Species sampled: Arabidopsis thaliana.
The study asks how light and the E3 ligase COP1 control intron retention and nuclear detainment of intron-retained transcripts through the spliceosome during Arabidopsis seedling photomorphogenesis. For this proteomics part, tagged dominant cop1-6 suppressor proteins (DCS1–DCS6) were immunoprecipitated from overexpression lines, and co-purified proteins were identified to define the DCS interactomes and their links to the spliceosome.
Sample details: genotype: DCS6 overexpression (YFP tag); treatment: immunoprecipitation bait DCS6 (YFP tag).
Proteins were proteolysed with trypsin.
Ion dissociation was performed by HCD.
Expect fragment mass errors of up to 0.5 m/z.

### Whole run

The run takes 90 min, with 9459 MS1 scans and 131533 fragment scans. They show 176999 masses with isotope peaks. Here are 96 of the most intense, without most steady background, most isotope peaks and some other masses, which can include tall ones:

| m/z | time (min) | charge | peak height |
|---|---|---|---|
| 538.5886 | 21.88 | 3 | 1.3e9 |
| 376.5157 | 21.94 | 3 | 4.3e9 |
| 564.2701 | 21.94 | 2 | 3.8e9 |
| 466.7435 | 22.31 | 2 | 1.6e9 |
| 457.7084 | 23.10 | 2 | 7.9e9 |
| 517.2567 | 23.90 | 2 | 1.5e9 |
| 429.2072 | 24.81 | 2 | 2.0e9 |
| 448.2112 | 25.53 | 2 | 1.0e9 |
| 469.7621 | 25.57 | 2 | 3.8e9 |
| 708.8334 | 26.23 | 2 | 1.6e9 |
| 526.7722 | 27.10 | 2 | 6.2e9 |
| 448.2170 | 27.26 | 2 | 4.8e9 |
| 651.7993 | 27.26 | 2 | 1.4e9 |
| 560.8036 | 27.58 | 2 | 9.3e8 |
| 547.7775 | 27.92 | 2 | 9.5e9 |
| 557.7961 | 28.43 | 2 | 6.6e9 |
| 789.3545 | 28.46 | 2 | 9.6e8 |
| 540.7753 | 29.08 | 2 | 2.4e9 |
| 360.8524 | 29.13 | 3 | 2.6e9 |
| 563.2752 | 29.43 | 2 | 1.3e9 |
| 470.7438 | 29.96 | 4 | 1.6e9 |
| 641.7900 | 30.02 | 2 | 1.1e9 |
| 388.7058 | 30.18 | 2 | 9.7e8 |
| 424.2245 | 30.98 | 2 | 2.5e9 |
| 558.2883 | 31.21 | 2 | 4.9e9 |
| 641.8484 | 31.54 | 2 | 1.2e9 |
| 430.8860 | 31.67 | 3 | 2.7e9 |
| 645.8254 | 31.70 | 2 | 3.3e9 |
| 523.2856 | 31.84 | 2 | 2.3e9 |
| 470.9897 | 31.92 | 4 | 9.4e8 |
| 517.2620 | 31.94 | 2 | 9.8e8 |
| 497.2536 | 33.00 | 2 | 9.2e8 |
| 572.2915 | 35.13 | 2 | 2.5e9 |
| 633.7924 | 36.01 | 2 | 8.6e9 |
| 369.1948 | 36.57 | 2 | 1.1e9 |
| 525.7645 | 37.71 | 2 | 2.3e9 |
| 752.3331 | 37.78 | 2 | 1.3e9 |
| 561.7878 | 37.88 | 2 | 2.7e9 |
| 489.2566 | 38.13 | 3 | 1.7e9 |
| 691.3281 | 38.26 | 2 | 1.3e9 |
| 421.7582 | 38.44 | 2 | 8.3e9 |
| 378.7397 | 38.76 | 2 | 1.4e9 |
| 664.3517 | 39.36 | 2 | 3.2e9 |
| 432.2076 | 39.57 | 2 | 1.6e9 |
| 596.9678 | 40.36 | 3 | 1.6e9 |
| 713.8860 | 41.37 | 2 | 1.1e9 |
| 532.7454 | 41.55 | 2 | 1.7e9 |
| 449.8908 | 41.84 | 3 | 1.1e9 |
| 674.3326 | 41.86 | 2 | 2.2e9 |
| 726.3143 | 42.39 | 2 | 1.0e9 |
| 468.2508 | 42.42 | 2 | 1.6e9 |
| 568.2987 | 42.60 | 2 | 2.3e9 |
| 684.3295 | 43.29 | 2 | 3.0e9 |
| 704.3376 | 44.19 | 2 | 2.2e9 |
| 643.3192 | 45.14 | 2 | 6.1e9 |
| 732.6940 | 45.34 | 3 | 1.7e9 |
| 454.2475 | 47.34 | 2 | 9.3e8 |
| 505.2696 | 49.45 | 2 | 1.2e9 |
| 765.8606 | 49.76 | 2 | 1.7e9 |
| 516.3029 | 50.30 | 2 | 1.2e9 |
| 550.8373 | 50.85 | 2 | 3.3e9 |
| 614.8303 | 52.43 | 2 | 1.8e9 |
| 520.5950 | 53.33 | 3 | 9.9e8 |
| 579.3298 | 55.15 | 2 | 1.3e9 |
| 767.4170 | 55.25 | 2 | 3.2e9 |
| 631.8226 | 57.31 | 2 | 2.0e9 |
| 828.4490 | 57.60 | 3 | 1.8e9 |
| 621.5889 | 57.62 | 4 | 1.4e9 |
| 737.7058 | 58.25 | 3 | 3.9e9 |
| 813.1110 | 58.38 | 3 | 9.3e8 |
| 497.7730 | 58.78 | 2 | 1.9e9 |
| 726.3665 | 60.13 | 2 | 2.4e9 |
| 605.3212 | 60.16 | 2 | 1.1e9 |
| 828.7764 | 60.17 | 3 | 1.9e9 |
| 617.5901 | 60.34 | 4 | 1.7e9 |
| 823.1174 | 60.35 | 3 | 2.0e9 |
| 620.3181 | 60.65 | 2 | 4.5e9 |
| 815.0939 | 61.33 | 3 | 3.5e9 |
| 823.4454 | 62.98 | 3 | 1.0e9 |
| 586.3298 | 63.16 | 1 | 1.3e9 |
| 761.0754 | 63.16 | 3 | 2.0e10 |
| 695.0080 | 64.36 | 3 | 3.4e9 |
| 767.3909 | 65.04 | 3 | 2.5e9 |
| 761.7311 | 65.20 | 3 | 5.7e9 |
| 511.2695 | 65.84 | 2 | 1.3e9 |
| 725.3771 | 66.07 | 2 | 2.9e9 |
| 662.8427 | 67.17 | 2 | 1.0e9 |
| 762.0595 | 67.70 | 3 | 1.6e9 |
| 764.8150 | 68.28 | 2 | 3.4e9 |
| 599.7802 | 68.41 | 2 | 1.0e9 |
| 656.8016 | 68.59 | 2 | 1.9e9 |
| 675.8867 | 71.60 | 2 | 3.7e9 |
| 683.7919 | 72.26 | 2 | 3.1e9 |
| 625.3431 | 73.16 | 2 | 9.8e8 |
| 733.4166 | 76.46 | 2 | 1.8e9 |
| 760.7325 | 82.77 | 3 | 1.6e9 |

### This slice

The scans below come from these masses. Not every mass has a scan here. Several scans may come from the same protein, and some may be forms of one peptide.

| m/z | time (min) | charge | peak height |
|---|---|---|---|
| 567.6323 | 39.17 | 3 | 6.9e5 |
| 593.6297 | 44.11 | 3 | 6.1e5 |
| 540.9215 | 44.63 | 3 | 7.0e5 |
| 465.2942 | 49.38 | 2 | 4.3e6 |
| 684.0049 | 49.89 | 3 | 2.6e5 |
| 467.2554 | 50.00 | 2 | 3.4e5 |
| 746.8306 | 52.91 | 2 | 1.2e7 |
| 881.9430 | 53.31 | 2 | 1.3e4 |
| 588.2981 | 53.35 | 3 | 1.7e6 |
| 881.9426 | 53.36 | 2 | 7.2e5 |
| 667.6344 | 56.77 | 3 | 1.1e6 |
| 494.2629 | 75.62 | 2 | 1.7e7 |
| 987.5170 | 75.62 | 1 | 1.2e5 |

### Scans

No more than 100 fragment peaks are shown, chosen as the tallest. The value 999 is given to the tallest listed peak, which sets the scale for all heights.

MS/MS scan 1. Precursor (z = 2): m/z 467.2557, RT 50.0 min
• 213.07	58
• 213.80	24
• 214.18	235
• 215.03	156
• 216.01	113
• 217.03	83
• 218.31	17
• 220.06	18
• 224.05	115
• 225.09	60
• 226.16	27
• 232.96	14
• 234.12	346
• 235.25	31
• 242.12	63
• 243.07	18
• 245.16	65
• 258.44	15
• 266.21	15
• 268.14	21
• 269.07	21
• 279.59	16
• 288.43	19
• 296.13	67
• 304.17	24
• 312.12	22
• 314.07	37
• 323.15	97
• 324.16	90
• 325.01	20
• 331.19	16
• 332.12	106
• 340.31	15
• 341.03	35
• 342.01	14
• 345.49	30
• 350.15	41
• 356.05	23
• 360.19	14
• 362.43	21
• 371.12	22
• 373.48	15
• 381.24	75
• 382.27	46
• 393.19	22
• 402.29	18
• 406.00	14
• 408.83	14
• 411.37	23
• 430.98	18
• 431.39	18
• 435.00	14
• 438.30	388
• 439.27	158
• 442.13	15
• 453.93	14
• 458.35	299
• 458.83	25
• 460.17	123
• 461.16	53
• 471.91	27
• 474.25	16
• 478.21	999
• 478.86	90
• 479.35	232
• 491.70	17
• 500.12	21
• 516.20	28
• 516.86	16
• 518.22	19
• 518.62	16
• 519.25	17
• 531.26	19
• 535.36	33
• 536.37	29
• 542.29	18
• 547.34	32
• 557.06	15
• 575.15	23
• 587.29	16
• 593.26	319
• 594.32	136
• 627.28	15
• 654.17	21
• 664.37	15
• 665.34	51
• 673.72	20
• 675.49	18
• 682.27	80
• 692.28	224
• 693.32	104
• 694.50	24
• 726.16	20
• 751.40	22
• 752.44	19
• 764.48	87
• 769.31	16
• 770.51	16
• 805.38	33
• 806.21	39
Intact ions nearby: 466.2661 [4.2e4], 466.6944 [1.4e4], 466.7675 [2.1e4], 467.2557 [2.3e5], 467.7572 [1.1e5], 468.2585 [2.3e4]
Assigned peaks: 234.12 y(2); 381.24 y(3); 478.21 y(4); 593.26 y(5); 692.28 y(6); 805.38 y(7); 242.12 b(2); 460.17 y(4)-H2O; 224.05 b(2)-H2O; 323.15 b(3)-H2O; 438.30 b(4)-H2O; 535.36 b(5)-H2O; 682.27 b(6)-H2O; 214.18 a(2); 458.35 precursor-H2O++; 439.27 b(4)-H2O iso1; 594.32 y(5) iso1; 693.32 y(6) iso1
Best match: QLVDPFSK
Probability correct: 0.99
Protein: Protein PAT1 homolog 2 (PAT1H2, Q94C98)

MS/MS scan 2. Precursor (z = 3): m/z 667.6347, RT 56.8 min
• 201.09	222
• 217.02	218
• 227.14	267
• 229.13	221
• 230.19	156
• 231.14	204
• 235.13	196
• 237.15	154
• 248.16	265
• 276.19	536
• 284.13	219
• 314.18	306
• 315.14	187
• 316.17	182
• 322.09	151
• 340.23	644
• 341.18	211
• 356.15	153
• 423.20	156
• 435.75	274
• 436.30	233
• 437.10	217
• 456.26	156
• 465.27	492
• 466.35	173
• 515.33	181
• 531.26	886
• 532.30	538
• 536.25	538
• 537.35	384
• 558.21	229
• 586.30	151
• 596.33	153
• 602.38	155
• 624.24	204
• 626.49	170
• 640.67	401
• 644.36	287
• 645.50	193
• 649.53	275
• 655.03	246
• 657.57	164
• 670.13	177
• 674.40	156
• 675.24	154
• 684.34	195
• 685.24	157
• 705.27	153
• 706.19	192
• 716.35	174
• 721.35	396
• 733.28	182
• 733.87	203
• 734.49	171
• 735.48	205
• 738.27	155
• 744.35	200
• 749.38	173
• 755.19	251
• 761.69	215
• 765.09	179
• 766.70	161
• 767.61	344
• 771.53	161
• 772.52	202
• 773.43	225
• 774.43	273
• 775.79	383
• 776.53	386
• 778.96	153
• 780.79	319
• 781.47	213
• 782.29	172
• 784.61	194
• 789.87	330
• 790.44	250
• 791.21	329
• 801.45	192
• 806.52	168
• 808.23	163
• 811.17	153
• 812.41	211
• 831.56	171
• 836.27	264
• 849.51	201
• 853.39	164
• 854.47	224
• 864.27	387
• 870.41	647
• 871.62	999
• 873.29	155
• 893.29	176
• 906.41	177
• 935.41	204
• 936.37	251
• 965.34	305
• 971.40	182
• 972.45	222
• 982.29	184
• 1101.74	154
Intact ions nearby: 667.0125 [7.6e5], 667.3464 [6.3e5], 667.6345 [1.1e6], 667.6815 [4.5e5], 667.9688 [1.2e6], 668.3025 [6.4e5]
Assigned peaks: 276.19 y(3); 423.20 y(4); 536.25 y(5); 791.21 y(14)++; 322.09 b(3); 558.21 b(5); 721.35 b(6); 836.27 b(7); 965.34 b(8); 733.28 b(13)++; 789.87 b(14)++; 935.41 b(17)++; 640.67 y(12)++ or b(11)++
Best match: SSM[Oxidation]VHYDEKGEEGLFSGL
Probability correct: 0.99
Protein: Anthranilate synthase beta subunit 1, chloroplastic (ASB1, Q42565) (or a close relative)

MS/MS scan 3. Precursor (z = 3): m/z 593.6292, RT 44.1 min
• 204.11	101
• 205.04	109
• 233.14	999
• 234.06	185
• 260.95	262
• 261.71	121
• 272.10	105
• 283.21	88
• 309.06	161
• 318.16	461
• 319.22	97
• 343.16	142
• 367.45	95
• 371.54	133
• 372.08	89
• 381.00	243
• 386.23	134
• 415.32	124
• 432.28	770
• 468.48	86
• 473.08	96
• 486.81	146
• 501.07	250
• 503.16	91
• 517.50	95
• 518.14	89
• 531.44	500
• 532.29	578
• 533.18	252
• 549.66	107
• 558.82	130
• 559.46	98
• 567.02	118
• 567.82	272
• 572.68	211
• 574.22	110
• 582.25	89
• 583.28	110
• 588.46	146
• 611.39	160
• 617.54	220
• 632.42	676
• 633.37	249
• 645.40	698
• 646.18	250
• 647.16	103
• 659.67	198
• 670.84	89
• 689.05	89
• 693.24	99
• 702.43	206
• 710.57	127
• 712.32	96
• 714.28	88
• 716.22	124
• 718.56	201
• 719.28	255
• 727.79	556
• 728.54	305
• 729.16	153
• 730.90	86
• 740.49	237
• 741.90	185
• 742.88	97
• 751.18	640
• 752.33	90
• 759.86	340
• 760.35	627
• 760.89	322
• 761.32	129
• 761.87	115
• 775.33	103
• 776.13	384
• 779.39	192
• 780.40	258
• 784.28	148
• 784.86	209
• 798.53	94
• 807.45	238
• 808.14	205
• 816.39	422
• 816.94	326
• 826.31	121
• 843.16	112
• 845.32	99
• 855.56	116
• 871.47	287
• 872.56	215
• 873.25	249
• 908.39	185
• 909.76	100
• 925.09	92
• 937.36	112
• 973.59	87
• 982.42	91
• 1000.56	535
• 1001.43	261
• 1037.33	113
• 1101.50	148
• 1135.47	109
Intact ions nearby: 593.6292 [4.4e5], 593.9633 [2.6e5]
Assigned peaks: 204.11 y(2); 318.16 y(4); 432.28 y(5); 531.44 y(6); 632.42 y(7); 779.39 y(8); 908.39 y(9); 567.82 y(11)++; 702.43 y(13)++; 816.39 y(15)++; 532.29 b(4); 645.40 b(5); 871.47 b(7); 1000.56 b(8); 574.22 b(9)++; 233.14 a(2); 759.86 y(14)++ or b(13)++; 533.18 b(4) iso1; 633.37 y(7) iso1; 1001.43 b(8) iso1
Best match: FLDRLPEEM[Oxidation]TVNGGGK
Probability correct: 0.99
Protein: Glycerol-3-phosphate 2-O-acyltransferase 4 (GPAT4, Q9LMM0) (or a close relative)

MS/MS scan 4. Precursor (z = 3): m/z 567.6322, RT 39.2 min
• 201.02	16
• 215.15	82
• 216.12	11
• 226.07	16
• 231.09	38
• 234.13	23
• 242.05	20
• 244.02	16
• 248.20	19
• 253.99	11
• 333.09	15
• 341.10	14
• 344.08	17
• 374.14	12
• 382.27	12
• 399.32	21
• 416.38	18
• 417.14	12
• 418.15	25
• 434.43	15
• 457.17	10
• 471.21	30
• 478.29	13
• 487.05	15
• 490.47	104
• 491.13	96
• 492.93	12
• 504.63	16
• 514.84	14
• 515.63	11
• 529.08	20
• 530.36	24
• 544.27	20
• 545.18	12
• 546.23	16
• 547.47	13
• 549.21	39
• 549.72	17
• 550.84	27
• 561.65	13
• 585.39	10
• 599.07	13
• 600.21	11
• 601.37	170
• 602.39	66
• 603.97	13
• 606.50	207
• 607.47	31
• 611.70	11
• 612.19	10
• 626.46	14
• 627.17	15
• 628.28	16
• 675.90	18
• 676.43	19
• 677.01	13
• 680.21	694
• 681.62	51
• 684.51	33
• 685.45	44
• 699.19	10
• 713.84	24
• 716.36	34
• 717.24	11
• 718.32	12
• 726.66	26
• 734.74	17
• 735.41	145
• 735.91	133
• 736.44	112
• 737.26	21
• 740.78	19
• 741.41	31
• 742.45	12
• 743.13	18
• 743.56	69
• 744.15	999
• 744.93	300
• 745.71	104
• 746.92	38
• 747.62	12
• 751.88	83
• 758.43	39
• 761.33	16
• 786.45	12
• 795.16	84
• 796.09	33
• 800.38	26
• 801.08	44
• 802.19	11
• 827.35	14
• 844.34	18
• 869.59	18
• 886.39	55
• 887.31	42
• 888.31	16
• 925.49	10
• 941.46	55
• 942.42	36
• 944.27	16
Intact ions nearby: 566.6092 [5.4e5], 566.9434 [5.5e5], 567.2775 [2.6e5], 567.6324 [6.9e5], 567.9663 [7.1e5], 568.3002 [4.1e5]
Assigned peaks: 544.27 y(5); 601.37 y(6); 716.36 y(7); 941.46 y(9); 471.21 y(9)++; 606.50 y(11)++; 680.21 y(12)++; 744.15 y(13)++; 800.38 y(14)++; 215.15 b(2); 550.84 b(9)++; 490.47 b(4) or y(13)-H2O+++; 602.39 y(6) iso1; 717.24 y(7) iso1; 942.42 y(9) iso1
Best match: TLQFNRPQDGGAQLR
Probability correct: 0.99
Protein: Protein PAT1 homolog 2 (PAT1H2, Q94C98)

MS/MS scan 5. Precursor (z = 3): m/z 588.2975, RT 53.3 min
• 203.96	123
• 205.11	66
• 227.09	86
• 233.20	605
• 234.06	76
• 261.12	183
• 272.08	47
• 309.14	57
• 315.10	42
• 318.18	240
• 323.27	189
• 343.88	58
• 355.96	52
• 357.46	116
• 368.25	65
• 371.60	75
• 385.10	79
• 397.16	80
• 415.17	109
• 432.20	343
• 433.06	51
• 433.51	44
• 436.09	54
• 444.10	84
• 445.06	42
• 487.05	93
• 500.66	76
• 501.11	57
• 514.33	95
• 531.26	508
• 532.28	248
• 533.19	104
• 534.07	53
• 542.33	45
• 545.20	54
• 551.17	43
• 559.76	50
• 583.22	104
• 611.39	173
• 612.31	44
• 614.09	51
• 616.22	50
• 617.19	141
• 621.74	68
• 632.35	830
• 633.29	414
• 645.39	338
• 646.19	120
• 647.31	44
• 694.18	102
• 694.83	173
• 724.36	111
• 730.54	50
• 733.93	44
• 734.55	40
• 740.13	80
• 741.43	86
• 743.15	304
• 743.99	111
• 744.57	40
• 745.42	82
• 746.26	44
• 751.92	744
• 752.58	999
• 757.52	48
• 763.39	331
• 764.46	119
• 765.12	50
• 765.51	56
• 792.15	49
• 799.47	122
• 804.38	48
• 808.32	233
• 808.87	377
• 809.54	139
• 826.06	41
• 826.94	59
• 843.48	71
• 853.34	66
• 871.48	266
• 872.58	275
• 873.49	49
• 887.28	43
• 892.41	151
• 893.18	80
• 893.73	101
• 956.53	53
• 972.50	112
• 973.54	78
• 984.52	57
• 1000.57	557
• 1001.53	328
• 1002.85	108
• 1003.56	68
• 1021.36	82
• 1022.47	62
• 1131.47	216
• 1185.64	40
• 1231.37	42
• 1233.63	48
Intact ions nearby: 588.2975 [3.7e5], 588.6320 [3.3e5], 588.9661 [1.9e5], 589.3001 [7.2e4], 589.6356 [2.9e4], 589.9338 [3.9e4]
Compared with scan 3, the neutral mass is about 16.00 Da lighter. The peaks in common include that scan's b(5), b(7), b(8), y(4), y(5), y(6) and y(7). Shifted by that mass, divided by the ion's charge: scan 3's y(8) to 763.39, y(9) to 892.41, y(11)++ to 559.76, y(13)++ to 694.83, y(15)++ to 808.32.
Assigned peaks: 318.18 y(4); 432.20 y(5); 531.26 y(6); 632.35 y(7); 763.39 y(8); 892.41 y(9); 1021.36 y(10); 559.76 y(11)++; 694.83 y(13)++; 808.32 y(15)++; 645.39 b(5); 323.27 b(5)++; 871.48 b(7); 1000.57 b(8); 1131.47 b(9); 617.19 b(10)++; 415.17 y(5)-NH3; 799.47 y(15)-H2O++; 724.36 b(6)-H2O; 233.20 a(2); 843.48 a(7); 261.12 y(3) or b(2); 514.33 b(4)-H2O or y(6)-NH3; 751.92 y(14)++ or b(13)++; 433.06 y(5) iso1; 633.29 y(7) iso1; 646.19 b(5) iso1; 764.46 y(8) iso1; 1001.53 b(8) iso1; 1022.47 y(10) iso1
Best match: FLDRLPEEMTVNGGGK
Probability correct: 0.99
Protein: Glycerol-3-phosphate 2-O-acyltransferase 4 (GPAT4, Q9LMM0) (or a close relative)

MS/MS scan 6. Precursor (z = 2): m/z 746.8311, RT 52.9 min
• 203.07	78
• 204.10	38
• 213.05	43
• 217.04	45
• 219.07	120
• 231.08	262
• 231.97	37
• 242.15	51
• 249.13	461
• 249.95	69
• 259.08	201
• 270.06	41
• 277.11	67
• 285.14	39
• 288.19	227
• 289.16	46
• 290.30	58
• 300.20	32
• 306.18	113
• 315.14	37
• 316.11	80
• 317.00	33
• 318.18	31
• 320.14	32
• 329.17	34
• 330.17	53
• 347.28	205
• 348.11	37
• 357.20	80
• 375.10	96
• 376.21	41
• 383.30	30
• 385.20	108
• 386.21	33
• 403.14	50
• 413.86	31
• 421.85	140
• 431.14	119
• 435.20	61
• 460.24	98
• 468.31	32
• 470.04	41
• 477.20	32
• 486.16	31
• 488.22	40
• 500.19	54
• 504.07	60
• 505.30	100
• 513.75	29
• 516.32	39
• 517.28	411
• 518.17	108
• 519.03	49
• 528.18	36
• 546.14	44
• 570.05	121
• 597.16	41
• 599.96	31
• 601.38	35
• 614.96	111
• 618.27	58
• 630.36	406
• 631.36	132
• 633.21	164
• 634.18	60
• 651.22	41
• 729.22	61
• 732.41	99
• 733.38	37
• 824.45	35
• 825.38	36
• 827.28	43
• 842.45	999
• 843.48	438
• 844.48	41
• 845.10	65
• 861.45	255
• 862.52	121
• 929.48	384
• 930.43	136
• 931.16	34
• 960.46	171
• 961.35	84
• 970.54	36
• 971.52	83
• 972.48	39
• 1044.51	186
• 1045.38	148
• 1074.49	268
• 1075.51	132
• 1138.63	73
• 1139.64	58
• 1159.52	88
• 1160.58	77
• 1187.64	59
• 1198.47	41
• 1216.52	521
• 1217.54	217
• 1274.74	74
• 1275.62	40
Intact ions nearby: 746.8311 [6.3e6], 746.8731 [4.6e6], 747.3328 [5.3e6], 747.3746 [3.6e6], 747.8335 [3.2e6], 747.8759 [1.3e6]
Assigned peaks: 290.30 y(2); 347.28 y(3); 460.24 y(4); 517.28 y(5); 630.36 y(6); 842.45 y(8); 421.85 y(8)++; 929.48 y(9); 1044.51 y(10); 1159.52 y(11); 1216.52 y(12); 277.11 b(2); 651.22 b(6); 329.17 y(3)-H2O; 330.17 y(3)-NH3; 824.45 y(8)-H2O; 825.38 y(8)-NH3; 1198.47 y(12)-H2O; 259.08 b(2)-H2O; 316.11 b(3)-H2O; 431.14 b(4)-H2O; 546.14 b(5)-H2O; 633.21 b(6)-H2O; 249.13 a(2); 306.18 a(3); 518.17 y(5) iso1; 631.36 y(6) iso1; 634.18 b(6)-H2O iso1; 843.48 y(8) iso1; 930.43 y(9) iso1; 1045.38 y(10) iso1; 1160.58 y(11) iso1; 1217.54 y(12) iso1
Best match: EFGDDSPDLGLGDR
Probability correct: 0.99
Protein: Glycerol-3-phosphate 2-O-acyltransferase 4 (GPAT4, Q9LMM0)

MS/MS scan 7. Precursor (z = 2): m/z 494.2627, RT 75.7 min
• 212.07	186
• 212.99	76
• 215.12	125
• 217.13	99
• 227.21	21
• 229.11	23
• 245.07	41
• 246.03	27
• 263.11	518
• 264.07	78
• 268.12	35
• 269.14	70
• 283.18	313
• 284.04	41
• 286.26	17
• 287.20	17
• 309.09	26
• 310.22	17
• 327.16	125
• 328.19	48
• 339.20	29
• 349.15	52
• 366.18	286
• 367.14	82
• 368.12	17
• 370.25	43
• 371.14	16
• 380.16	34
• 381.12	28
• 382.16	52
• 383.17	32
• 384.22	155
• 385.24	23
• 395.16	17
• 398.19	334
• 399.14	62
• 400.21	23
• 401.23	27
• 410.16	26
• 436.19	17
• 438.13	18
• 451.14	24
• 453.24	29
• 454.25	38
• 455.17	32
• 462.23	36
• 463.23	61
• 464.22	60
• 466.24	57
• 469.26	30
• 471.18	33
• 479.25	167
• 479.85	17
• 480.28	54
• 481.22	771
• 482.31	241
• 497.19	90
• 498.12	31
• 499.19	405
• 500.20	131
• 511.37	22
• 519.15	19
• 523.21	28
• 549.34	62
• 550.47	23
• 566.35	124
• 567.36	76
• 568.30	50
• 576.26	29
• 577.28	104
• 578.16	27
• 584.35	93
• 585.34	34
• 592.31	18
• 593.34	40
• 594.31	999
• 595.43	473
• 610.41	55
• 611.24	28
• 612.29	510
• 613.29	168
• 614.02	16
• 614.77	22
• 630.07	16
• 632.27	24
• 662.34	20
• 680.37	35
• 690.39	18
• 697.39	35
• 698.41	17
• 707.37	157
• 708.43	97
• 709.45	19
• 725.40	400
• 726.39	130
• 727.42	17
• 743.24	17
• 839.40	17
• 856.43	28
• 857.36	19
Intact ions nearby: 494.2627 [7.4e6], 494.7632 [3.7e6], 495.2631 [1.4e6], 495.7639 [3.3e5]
Assigned peaks: 263.11 y(2); 327.16 b(3); 398.19 b(4); 499.19 b(5); 612.29 b(6); 725.40 b(7); 856.43 b(8); 309.09 b(3)-H2O; 380.16 b(4)-H2O; 481.22 b(5)-H2O; 594.31 b(6)-H2O; 707.37 b(7)-H2O; 584.35 a(6); 399.14 b(4) iso1; 482.31 b(5)-H2O iso1; 500.20 b(5) iso1; 595.43 b(6)-H2O iso1; 613.29 b(6) iso1; 726.39 b(7) iso1; 857.36 b(8) iso1
Best match: DPNATIIML
Probability correct: 0.99
Protein: Ferredoxin--NADP reductase, leaf isozyme 1, chloroplastic (LFNR1, Q9FKW6)

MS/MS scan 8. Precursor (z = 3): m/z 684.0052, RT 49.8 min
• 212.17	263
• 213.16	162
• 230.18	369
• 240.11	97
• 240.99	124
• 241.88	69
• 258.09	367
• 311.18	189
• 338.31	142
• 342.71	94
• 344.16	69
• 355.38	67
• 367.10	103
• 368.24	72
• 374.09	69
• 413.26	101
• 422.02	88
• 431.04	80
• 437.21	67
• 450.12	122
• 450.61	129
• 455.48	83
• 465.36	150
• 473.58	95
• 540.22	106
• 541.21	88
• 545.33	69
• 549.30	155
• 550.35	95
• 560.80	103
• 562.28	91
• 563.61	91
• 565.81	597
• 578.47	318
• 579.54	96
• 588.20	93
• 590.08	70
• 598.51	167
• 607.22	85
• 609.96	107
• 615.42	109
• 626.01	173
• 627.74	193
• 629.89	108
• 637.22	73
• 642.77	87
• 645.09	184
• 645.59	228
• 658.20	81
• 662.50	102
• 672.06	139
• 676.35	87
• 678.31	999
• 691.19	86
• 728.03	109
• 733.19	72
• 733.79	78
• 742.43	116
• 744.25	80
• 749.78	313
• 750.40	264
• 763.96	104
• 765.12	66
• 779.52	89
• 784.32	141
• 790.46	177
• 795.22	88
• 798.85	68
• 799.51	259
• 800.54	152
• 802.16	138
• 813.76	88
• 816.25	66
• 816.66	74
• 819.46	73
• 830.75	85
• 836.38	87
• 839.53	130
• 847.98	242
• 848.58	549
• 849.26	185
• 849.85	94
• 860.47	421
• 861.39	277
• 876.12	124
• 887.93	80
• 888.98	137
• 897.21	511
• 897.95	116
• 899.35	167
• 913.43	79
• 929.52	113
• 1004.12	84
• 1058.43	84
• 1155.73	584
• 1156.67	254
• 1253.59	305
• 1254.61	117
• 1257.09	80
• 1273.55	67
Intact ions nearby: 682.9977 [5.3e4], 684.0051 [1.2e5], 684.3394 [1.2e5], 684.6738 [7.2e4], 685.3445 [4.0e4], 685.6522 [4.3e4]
Assigned peaks: none made
Best match: no reliable match

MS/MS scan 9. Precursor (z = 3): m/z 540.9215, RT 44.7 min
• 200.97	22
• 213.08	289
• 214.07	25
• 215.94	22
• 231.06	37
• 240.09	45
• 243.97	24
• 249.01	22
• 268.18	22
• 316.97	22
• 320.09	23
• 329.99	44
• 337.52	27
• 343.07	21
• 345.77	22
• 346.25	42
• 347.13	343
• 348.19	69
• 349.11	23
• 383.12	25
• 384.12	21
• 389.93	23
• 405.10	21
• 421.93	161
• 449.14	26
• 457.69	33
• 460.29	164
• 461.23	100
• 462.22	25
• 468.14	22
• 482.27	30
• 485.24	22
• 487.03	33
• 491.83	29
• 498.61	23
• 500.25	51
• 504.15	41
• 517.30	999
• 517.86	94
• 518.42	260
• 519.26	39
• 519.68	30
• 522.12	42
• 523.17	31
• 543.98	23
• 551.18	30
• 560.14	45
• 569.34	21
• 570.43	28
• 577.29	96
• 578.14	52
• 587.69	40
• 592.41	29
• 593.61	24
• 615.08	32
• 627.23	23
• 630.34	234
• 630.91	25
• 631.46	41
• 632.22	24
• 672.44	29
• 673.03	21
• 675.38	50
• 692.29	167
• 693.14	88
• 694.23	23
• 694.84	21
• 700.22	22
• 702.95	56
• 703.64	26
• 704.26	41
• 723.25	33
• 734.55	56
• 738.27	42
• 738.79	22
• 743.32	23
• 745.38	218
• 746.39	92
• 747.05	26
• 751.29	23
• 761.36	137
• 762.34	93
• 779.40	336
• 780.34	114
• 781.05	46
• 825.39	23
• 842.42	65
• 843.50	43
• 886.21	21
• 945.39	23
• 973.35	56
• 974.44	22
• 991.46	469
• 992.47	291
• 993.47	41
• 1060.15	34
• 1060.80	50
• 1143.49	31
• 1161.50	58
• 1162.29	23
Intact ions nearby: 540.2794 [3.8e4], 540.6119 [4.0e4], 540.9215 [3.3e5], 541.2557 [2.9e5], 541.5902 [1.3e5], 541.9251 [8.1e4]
Against scan 6, the neutral mass is about 128.10 Da heavier. Recurring here: that scan's y(3), y(4), y(5), y(6), y(8) and y(8)++. Moved by the same mass: scan 6's b(6) to 779.40 (b(7) here).
Assigned peaks: 347.13 y(3); 460.29 y(4); 517.30 y(5); 630.34 y(6); 745.38 y(7); 842.42 y(8); 421.93 y(8)++; 577.29 b(5); 692.29 b(6); 779.40 b(7); 991.46 b(9); 1161.50 b(11); 500.25 y(5)-NH3; 240.09 b(2)-H2O; 761.36 b(7)-H2O; 693.14 b(6) iso1; 746.39 y(7) iso1; 780.34 b(7) iso1; 843.50 y(8) iso1; 992.47 b(9) iso1
Best match: KEFGDDSPDLGLGDR
Probability correct: 0.99
Protein: Glycerol-3-phosphate 2-O-acyltransferase 4 (GPAT4, Q9LMM0)

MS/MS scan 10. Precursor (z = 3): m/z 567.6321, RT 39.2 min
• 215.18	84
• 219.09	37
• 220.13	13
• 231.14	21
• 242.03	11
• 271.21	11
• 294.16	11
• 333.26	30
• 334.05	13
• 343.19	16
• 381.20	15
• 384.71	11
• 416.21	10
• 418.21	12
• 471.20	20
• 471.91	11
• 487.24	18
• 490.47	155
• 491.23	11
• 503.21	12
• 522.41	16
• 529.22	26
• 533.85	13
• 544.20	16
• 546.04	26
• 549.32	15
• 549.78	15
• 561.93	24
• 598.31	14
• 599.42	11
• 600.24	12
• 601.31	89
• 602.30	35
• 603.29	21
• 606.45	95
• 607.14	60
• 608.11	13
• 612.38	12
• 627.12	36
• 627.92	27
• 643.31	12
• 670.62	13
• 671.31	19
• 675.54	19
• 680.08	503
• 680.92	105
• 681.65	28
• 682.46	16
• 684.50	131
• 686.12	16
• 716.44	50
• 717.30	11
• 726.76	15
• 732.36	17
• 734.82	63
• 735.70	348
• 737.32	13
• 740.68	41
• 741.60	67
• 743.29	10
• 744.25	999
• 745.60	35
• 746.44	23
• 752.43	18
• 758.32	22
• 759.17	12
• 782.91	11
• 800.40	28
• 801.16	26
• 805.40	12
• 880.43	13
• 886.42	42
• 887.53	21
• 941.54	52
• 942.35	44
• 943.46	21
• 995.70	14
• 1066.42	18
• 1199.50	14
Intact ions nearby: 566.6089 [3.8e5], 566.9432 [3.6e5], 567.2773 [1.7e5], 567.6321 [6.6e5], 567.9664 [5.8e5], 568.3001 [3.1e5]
The same precursor as scan 4 and at about the same time. Shared peaks include that scan's b(2), y(6), y(7), y(9), y(11)++, y(12)++, y(13)++ and y(14)++.
Assigned peaks: 601.31 y(6); 716.44 y(7); 941.54 y(9); 606.45 y(11)++; 680.08 y(12)++; 744.25 y(13)++; 800.40 y(14)++; 215.18 b(2); 490.47 y(13)-H2O+++ or b(4); 602.30 y(6) iso1; 717.30 y(7) iso1
Best match: TLQFNRPQDGGAQLR
Probability correct: 0.99
Protein: Protein PAT1 homolog 2 (PAT1H2, Q94C98)

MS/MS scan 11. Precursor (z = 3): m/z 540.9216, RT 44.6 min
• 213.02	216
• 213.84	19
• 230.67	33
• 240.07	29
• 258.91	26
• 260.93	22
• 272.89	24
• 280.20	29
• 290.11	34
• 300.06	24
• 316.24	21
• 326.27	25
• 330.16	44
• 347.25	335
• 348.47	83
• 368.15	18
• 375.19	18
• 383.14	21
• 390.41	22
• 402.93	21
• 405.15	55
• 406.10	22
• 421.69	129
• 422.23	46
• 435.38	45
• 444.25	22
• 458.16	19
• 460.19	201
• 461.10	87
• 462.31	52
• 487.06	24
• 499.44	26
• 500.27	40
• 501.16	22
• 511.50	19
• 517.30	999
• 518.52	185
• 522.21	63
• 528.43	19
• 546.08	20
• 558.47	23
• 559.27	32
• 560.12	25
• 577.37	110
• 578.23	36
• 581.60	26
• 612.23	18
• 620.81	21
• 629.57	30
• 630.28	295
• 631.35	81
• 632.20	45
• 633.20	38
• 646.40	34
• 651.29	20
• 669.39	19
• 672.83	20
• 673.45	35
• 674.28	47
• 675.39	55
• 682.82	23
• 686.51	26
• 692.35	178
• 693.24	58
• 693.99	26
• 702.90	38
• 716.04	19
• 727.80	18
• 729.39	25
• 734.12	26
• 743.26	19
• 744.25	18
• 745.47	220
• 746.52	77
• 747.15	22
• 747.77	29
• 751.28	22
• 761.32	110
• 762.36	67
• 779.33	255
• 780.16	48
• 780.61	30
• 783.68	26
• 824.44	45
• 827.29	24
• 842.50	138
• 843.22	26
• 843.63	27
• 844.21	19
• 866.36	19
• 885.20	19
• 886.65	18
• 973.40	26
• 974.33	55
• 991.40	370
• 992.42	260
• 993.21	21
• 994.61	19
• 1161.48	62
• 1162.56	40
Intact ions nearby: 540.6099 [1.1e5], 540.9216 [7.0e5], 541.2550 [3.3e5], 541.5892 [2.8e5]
The same precursor as scan 9 and at about the same time. Recurring here: scan 9's b(11), y(3), y(4), y(5), y(6), y(7), y(8) and y(8)++.
Assigned peaks: 290.11 y(2); 347.25 y(3); 460.19 y(4); 517.30 y(5); 630.28 y(6); 745.47 y(7); 842.50 y(8); 421.69 y(8)++; 405.15 b(3); 577.37 b(5); 692.35 b(6); 779.33 b(7); 991.40 b(9); 1161.48 b(11); 330.16 y(3)-NH3; 500.27 y(5)-NH3; 444.25 b(4)-H2O; 559.27 b(5)-H2O; 674.28 b(6)-H2O; 761.32 b(7)-H2O; 973.40 b(9)-H2O; 578.23 b(5) iso1; 631.35 y(6) iso1; 693.24 b(6) iso1; 746.52 y(7) iso1; 780.16 b(7) iso1; 992.42 b(9) iso1; 1162.56 b(11) iso1
Best match: KEFGDDSPDLGLGDR
Probability correct: 0.99
Protein: Glycerol-3-phosphate 2-O-acyltransferase 4 (GPAT4, Q9LMM0)

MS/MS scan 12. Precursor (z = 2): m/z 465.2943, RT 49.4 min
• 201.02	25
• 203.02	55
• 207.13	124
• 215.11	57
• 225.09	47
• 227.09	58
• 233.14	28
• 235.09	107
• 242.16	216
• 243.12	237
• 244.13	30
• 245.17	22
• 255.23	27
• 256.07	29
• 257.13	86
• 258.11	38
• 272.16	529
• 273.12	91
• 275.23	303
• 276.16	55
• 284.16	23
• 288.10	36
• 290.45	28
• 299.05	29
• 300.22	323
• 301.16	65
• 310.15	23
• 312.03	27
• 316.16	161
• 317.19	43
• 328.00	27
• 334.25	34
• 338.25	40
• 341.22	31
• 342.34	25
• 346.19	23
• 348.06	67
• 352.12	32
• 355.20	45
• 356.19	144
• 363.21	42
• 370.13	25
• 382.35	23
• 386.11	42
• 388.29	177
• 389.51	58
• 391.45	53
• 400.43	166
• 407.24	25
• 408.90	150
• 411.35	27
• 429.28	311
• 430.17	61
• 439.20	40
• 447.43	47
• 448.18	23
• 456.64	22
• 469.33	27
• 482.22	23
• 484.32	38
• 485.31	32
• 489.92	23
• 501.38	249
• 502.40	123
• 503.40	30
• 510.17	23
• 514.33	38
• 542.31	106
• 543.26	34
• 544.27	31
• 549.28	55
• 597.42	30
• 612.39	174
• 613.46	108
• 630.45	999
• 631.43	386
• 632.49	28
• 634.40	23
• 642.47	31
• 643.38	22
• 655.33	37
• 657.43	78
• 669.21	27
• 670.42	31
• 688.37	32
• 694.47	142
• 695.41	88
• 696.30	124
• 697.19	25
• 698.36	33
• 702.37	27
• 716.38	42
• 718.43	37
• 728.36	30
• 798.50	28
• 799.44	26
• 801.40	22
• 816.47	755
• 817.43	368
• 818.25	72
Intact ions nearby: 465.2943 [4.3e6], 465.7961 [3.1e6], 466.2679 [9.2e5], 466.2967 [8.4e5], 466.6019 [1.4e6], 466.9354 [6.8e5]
Assigned peaks: 275.23 y(2); 388.29 y(3); 501.38 y(4); 630.45 y(5); 816.47 y(6); 408.90 y(6)++; 300.22 b(2); 429.28 b(3); 542.31 b(4); 655.33 b(5); 257.13 y(2)-H2O; 484.32 y(4)-NH3; 612.39 y(5)-H2O; 798.50 y(6)-H2O; 272.16 a(2); 430.17 b(3) iso1; 543.26 b(4) iso1; 631.43 y(5) iso1; 817.43 y(6) iso1
Best match: LWELLKK
Probability correct: 0.98
Protein: Ferredoxin--NADP reductase, leaf isozyme 1, chloroplastic (LFNR1, Q9FKW6) (or a close relative)

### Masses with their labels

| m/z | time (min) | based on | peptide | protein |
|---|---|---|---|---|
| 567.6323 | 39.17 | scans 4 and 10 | TLQFNRPQDGGAQLR | PAT1H2 |
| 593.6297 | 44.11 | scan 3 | FLDRLPEEM[Oxidation]TVNGGGK | GPAT4 (or a close relative) |
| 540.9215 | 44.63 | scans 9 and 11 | KEFGDDSPDLGLGDR | GPAT4 |
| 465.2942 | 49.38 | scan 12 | LWELLKK | LFNR1 (or a close relative) |
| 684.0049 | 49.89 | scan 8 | no label | - |
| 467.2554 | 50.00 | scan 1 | QLVDPFSK | PAT1H2 |
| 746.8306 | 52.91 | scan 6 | EFGDDSPDLGLGDR | GPAT4 |
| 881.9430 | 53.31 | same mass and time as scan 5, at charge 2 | FLDRLPEEMTVNGGGK | GPAT4 (or a close relative) |
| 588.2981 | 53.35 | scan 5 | FLDRLPEEMTVNGGGK | GPAT4 (or a close relative) |
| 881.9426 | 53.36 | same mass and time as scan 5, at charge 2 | FLDRLPEEMTVNGGGK | GPAT4 (or a close relative) |
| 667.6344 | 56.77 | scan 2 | SSM[Oxidation]VHYDEKGEEGLFSGL | ASB1 (or a close relative) |
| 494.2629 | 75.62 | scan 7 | DPNATIIML | LFNR1 |
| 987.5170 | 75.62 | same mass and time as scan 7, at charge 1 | DPNATIIML | LFNR1 |

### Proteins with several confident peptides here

- Scans 1, 4 and 10: 2 peptides of Protein PAT1 homolog 2 (PAT1H2, Q94C98). These scans cover residues 507-521 and 536-543 of its 787 residues.
- Scans 3, 5, 6, 9 and 11: 3 peptides of Glycerol-3-phosphate 2-O-acyltransferase 4 (GPAT4, Q9LMM0). These scans cover residues 184-198 and 438-453 of its 503 residues. 1 of the peptides could also come from a close relative.
- Scans 7 and 12: 2 peptides of Ferredoxin--NADP reductase, leaf isozyme 1, chloroplastic (LFNR1, Q9FKW6). These scans cover residues 206-214 and 304-310 of its 360 residues. 1 of the peptides could also come from a close relative.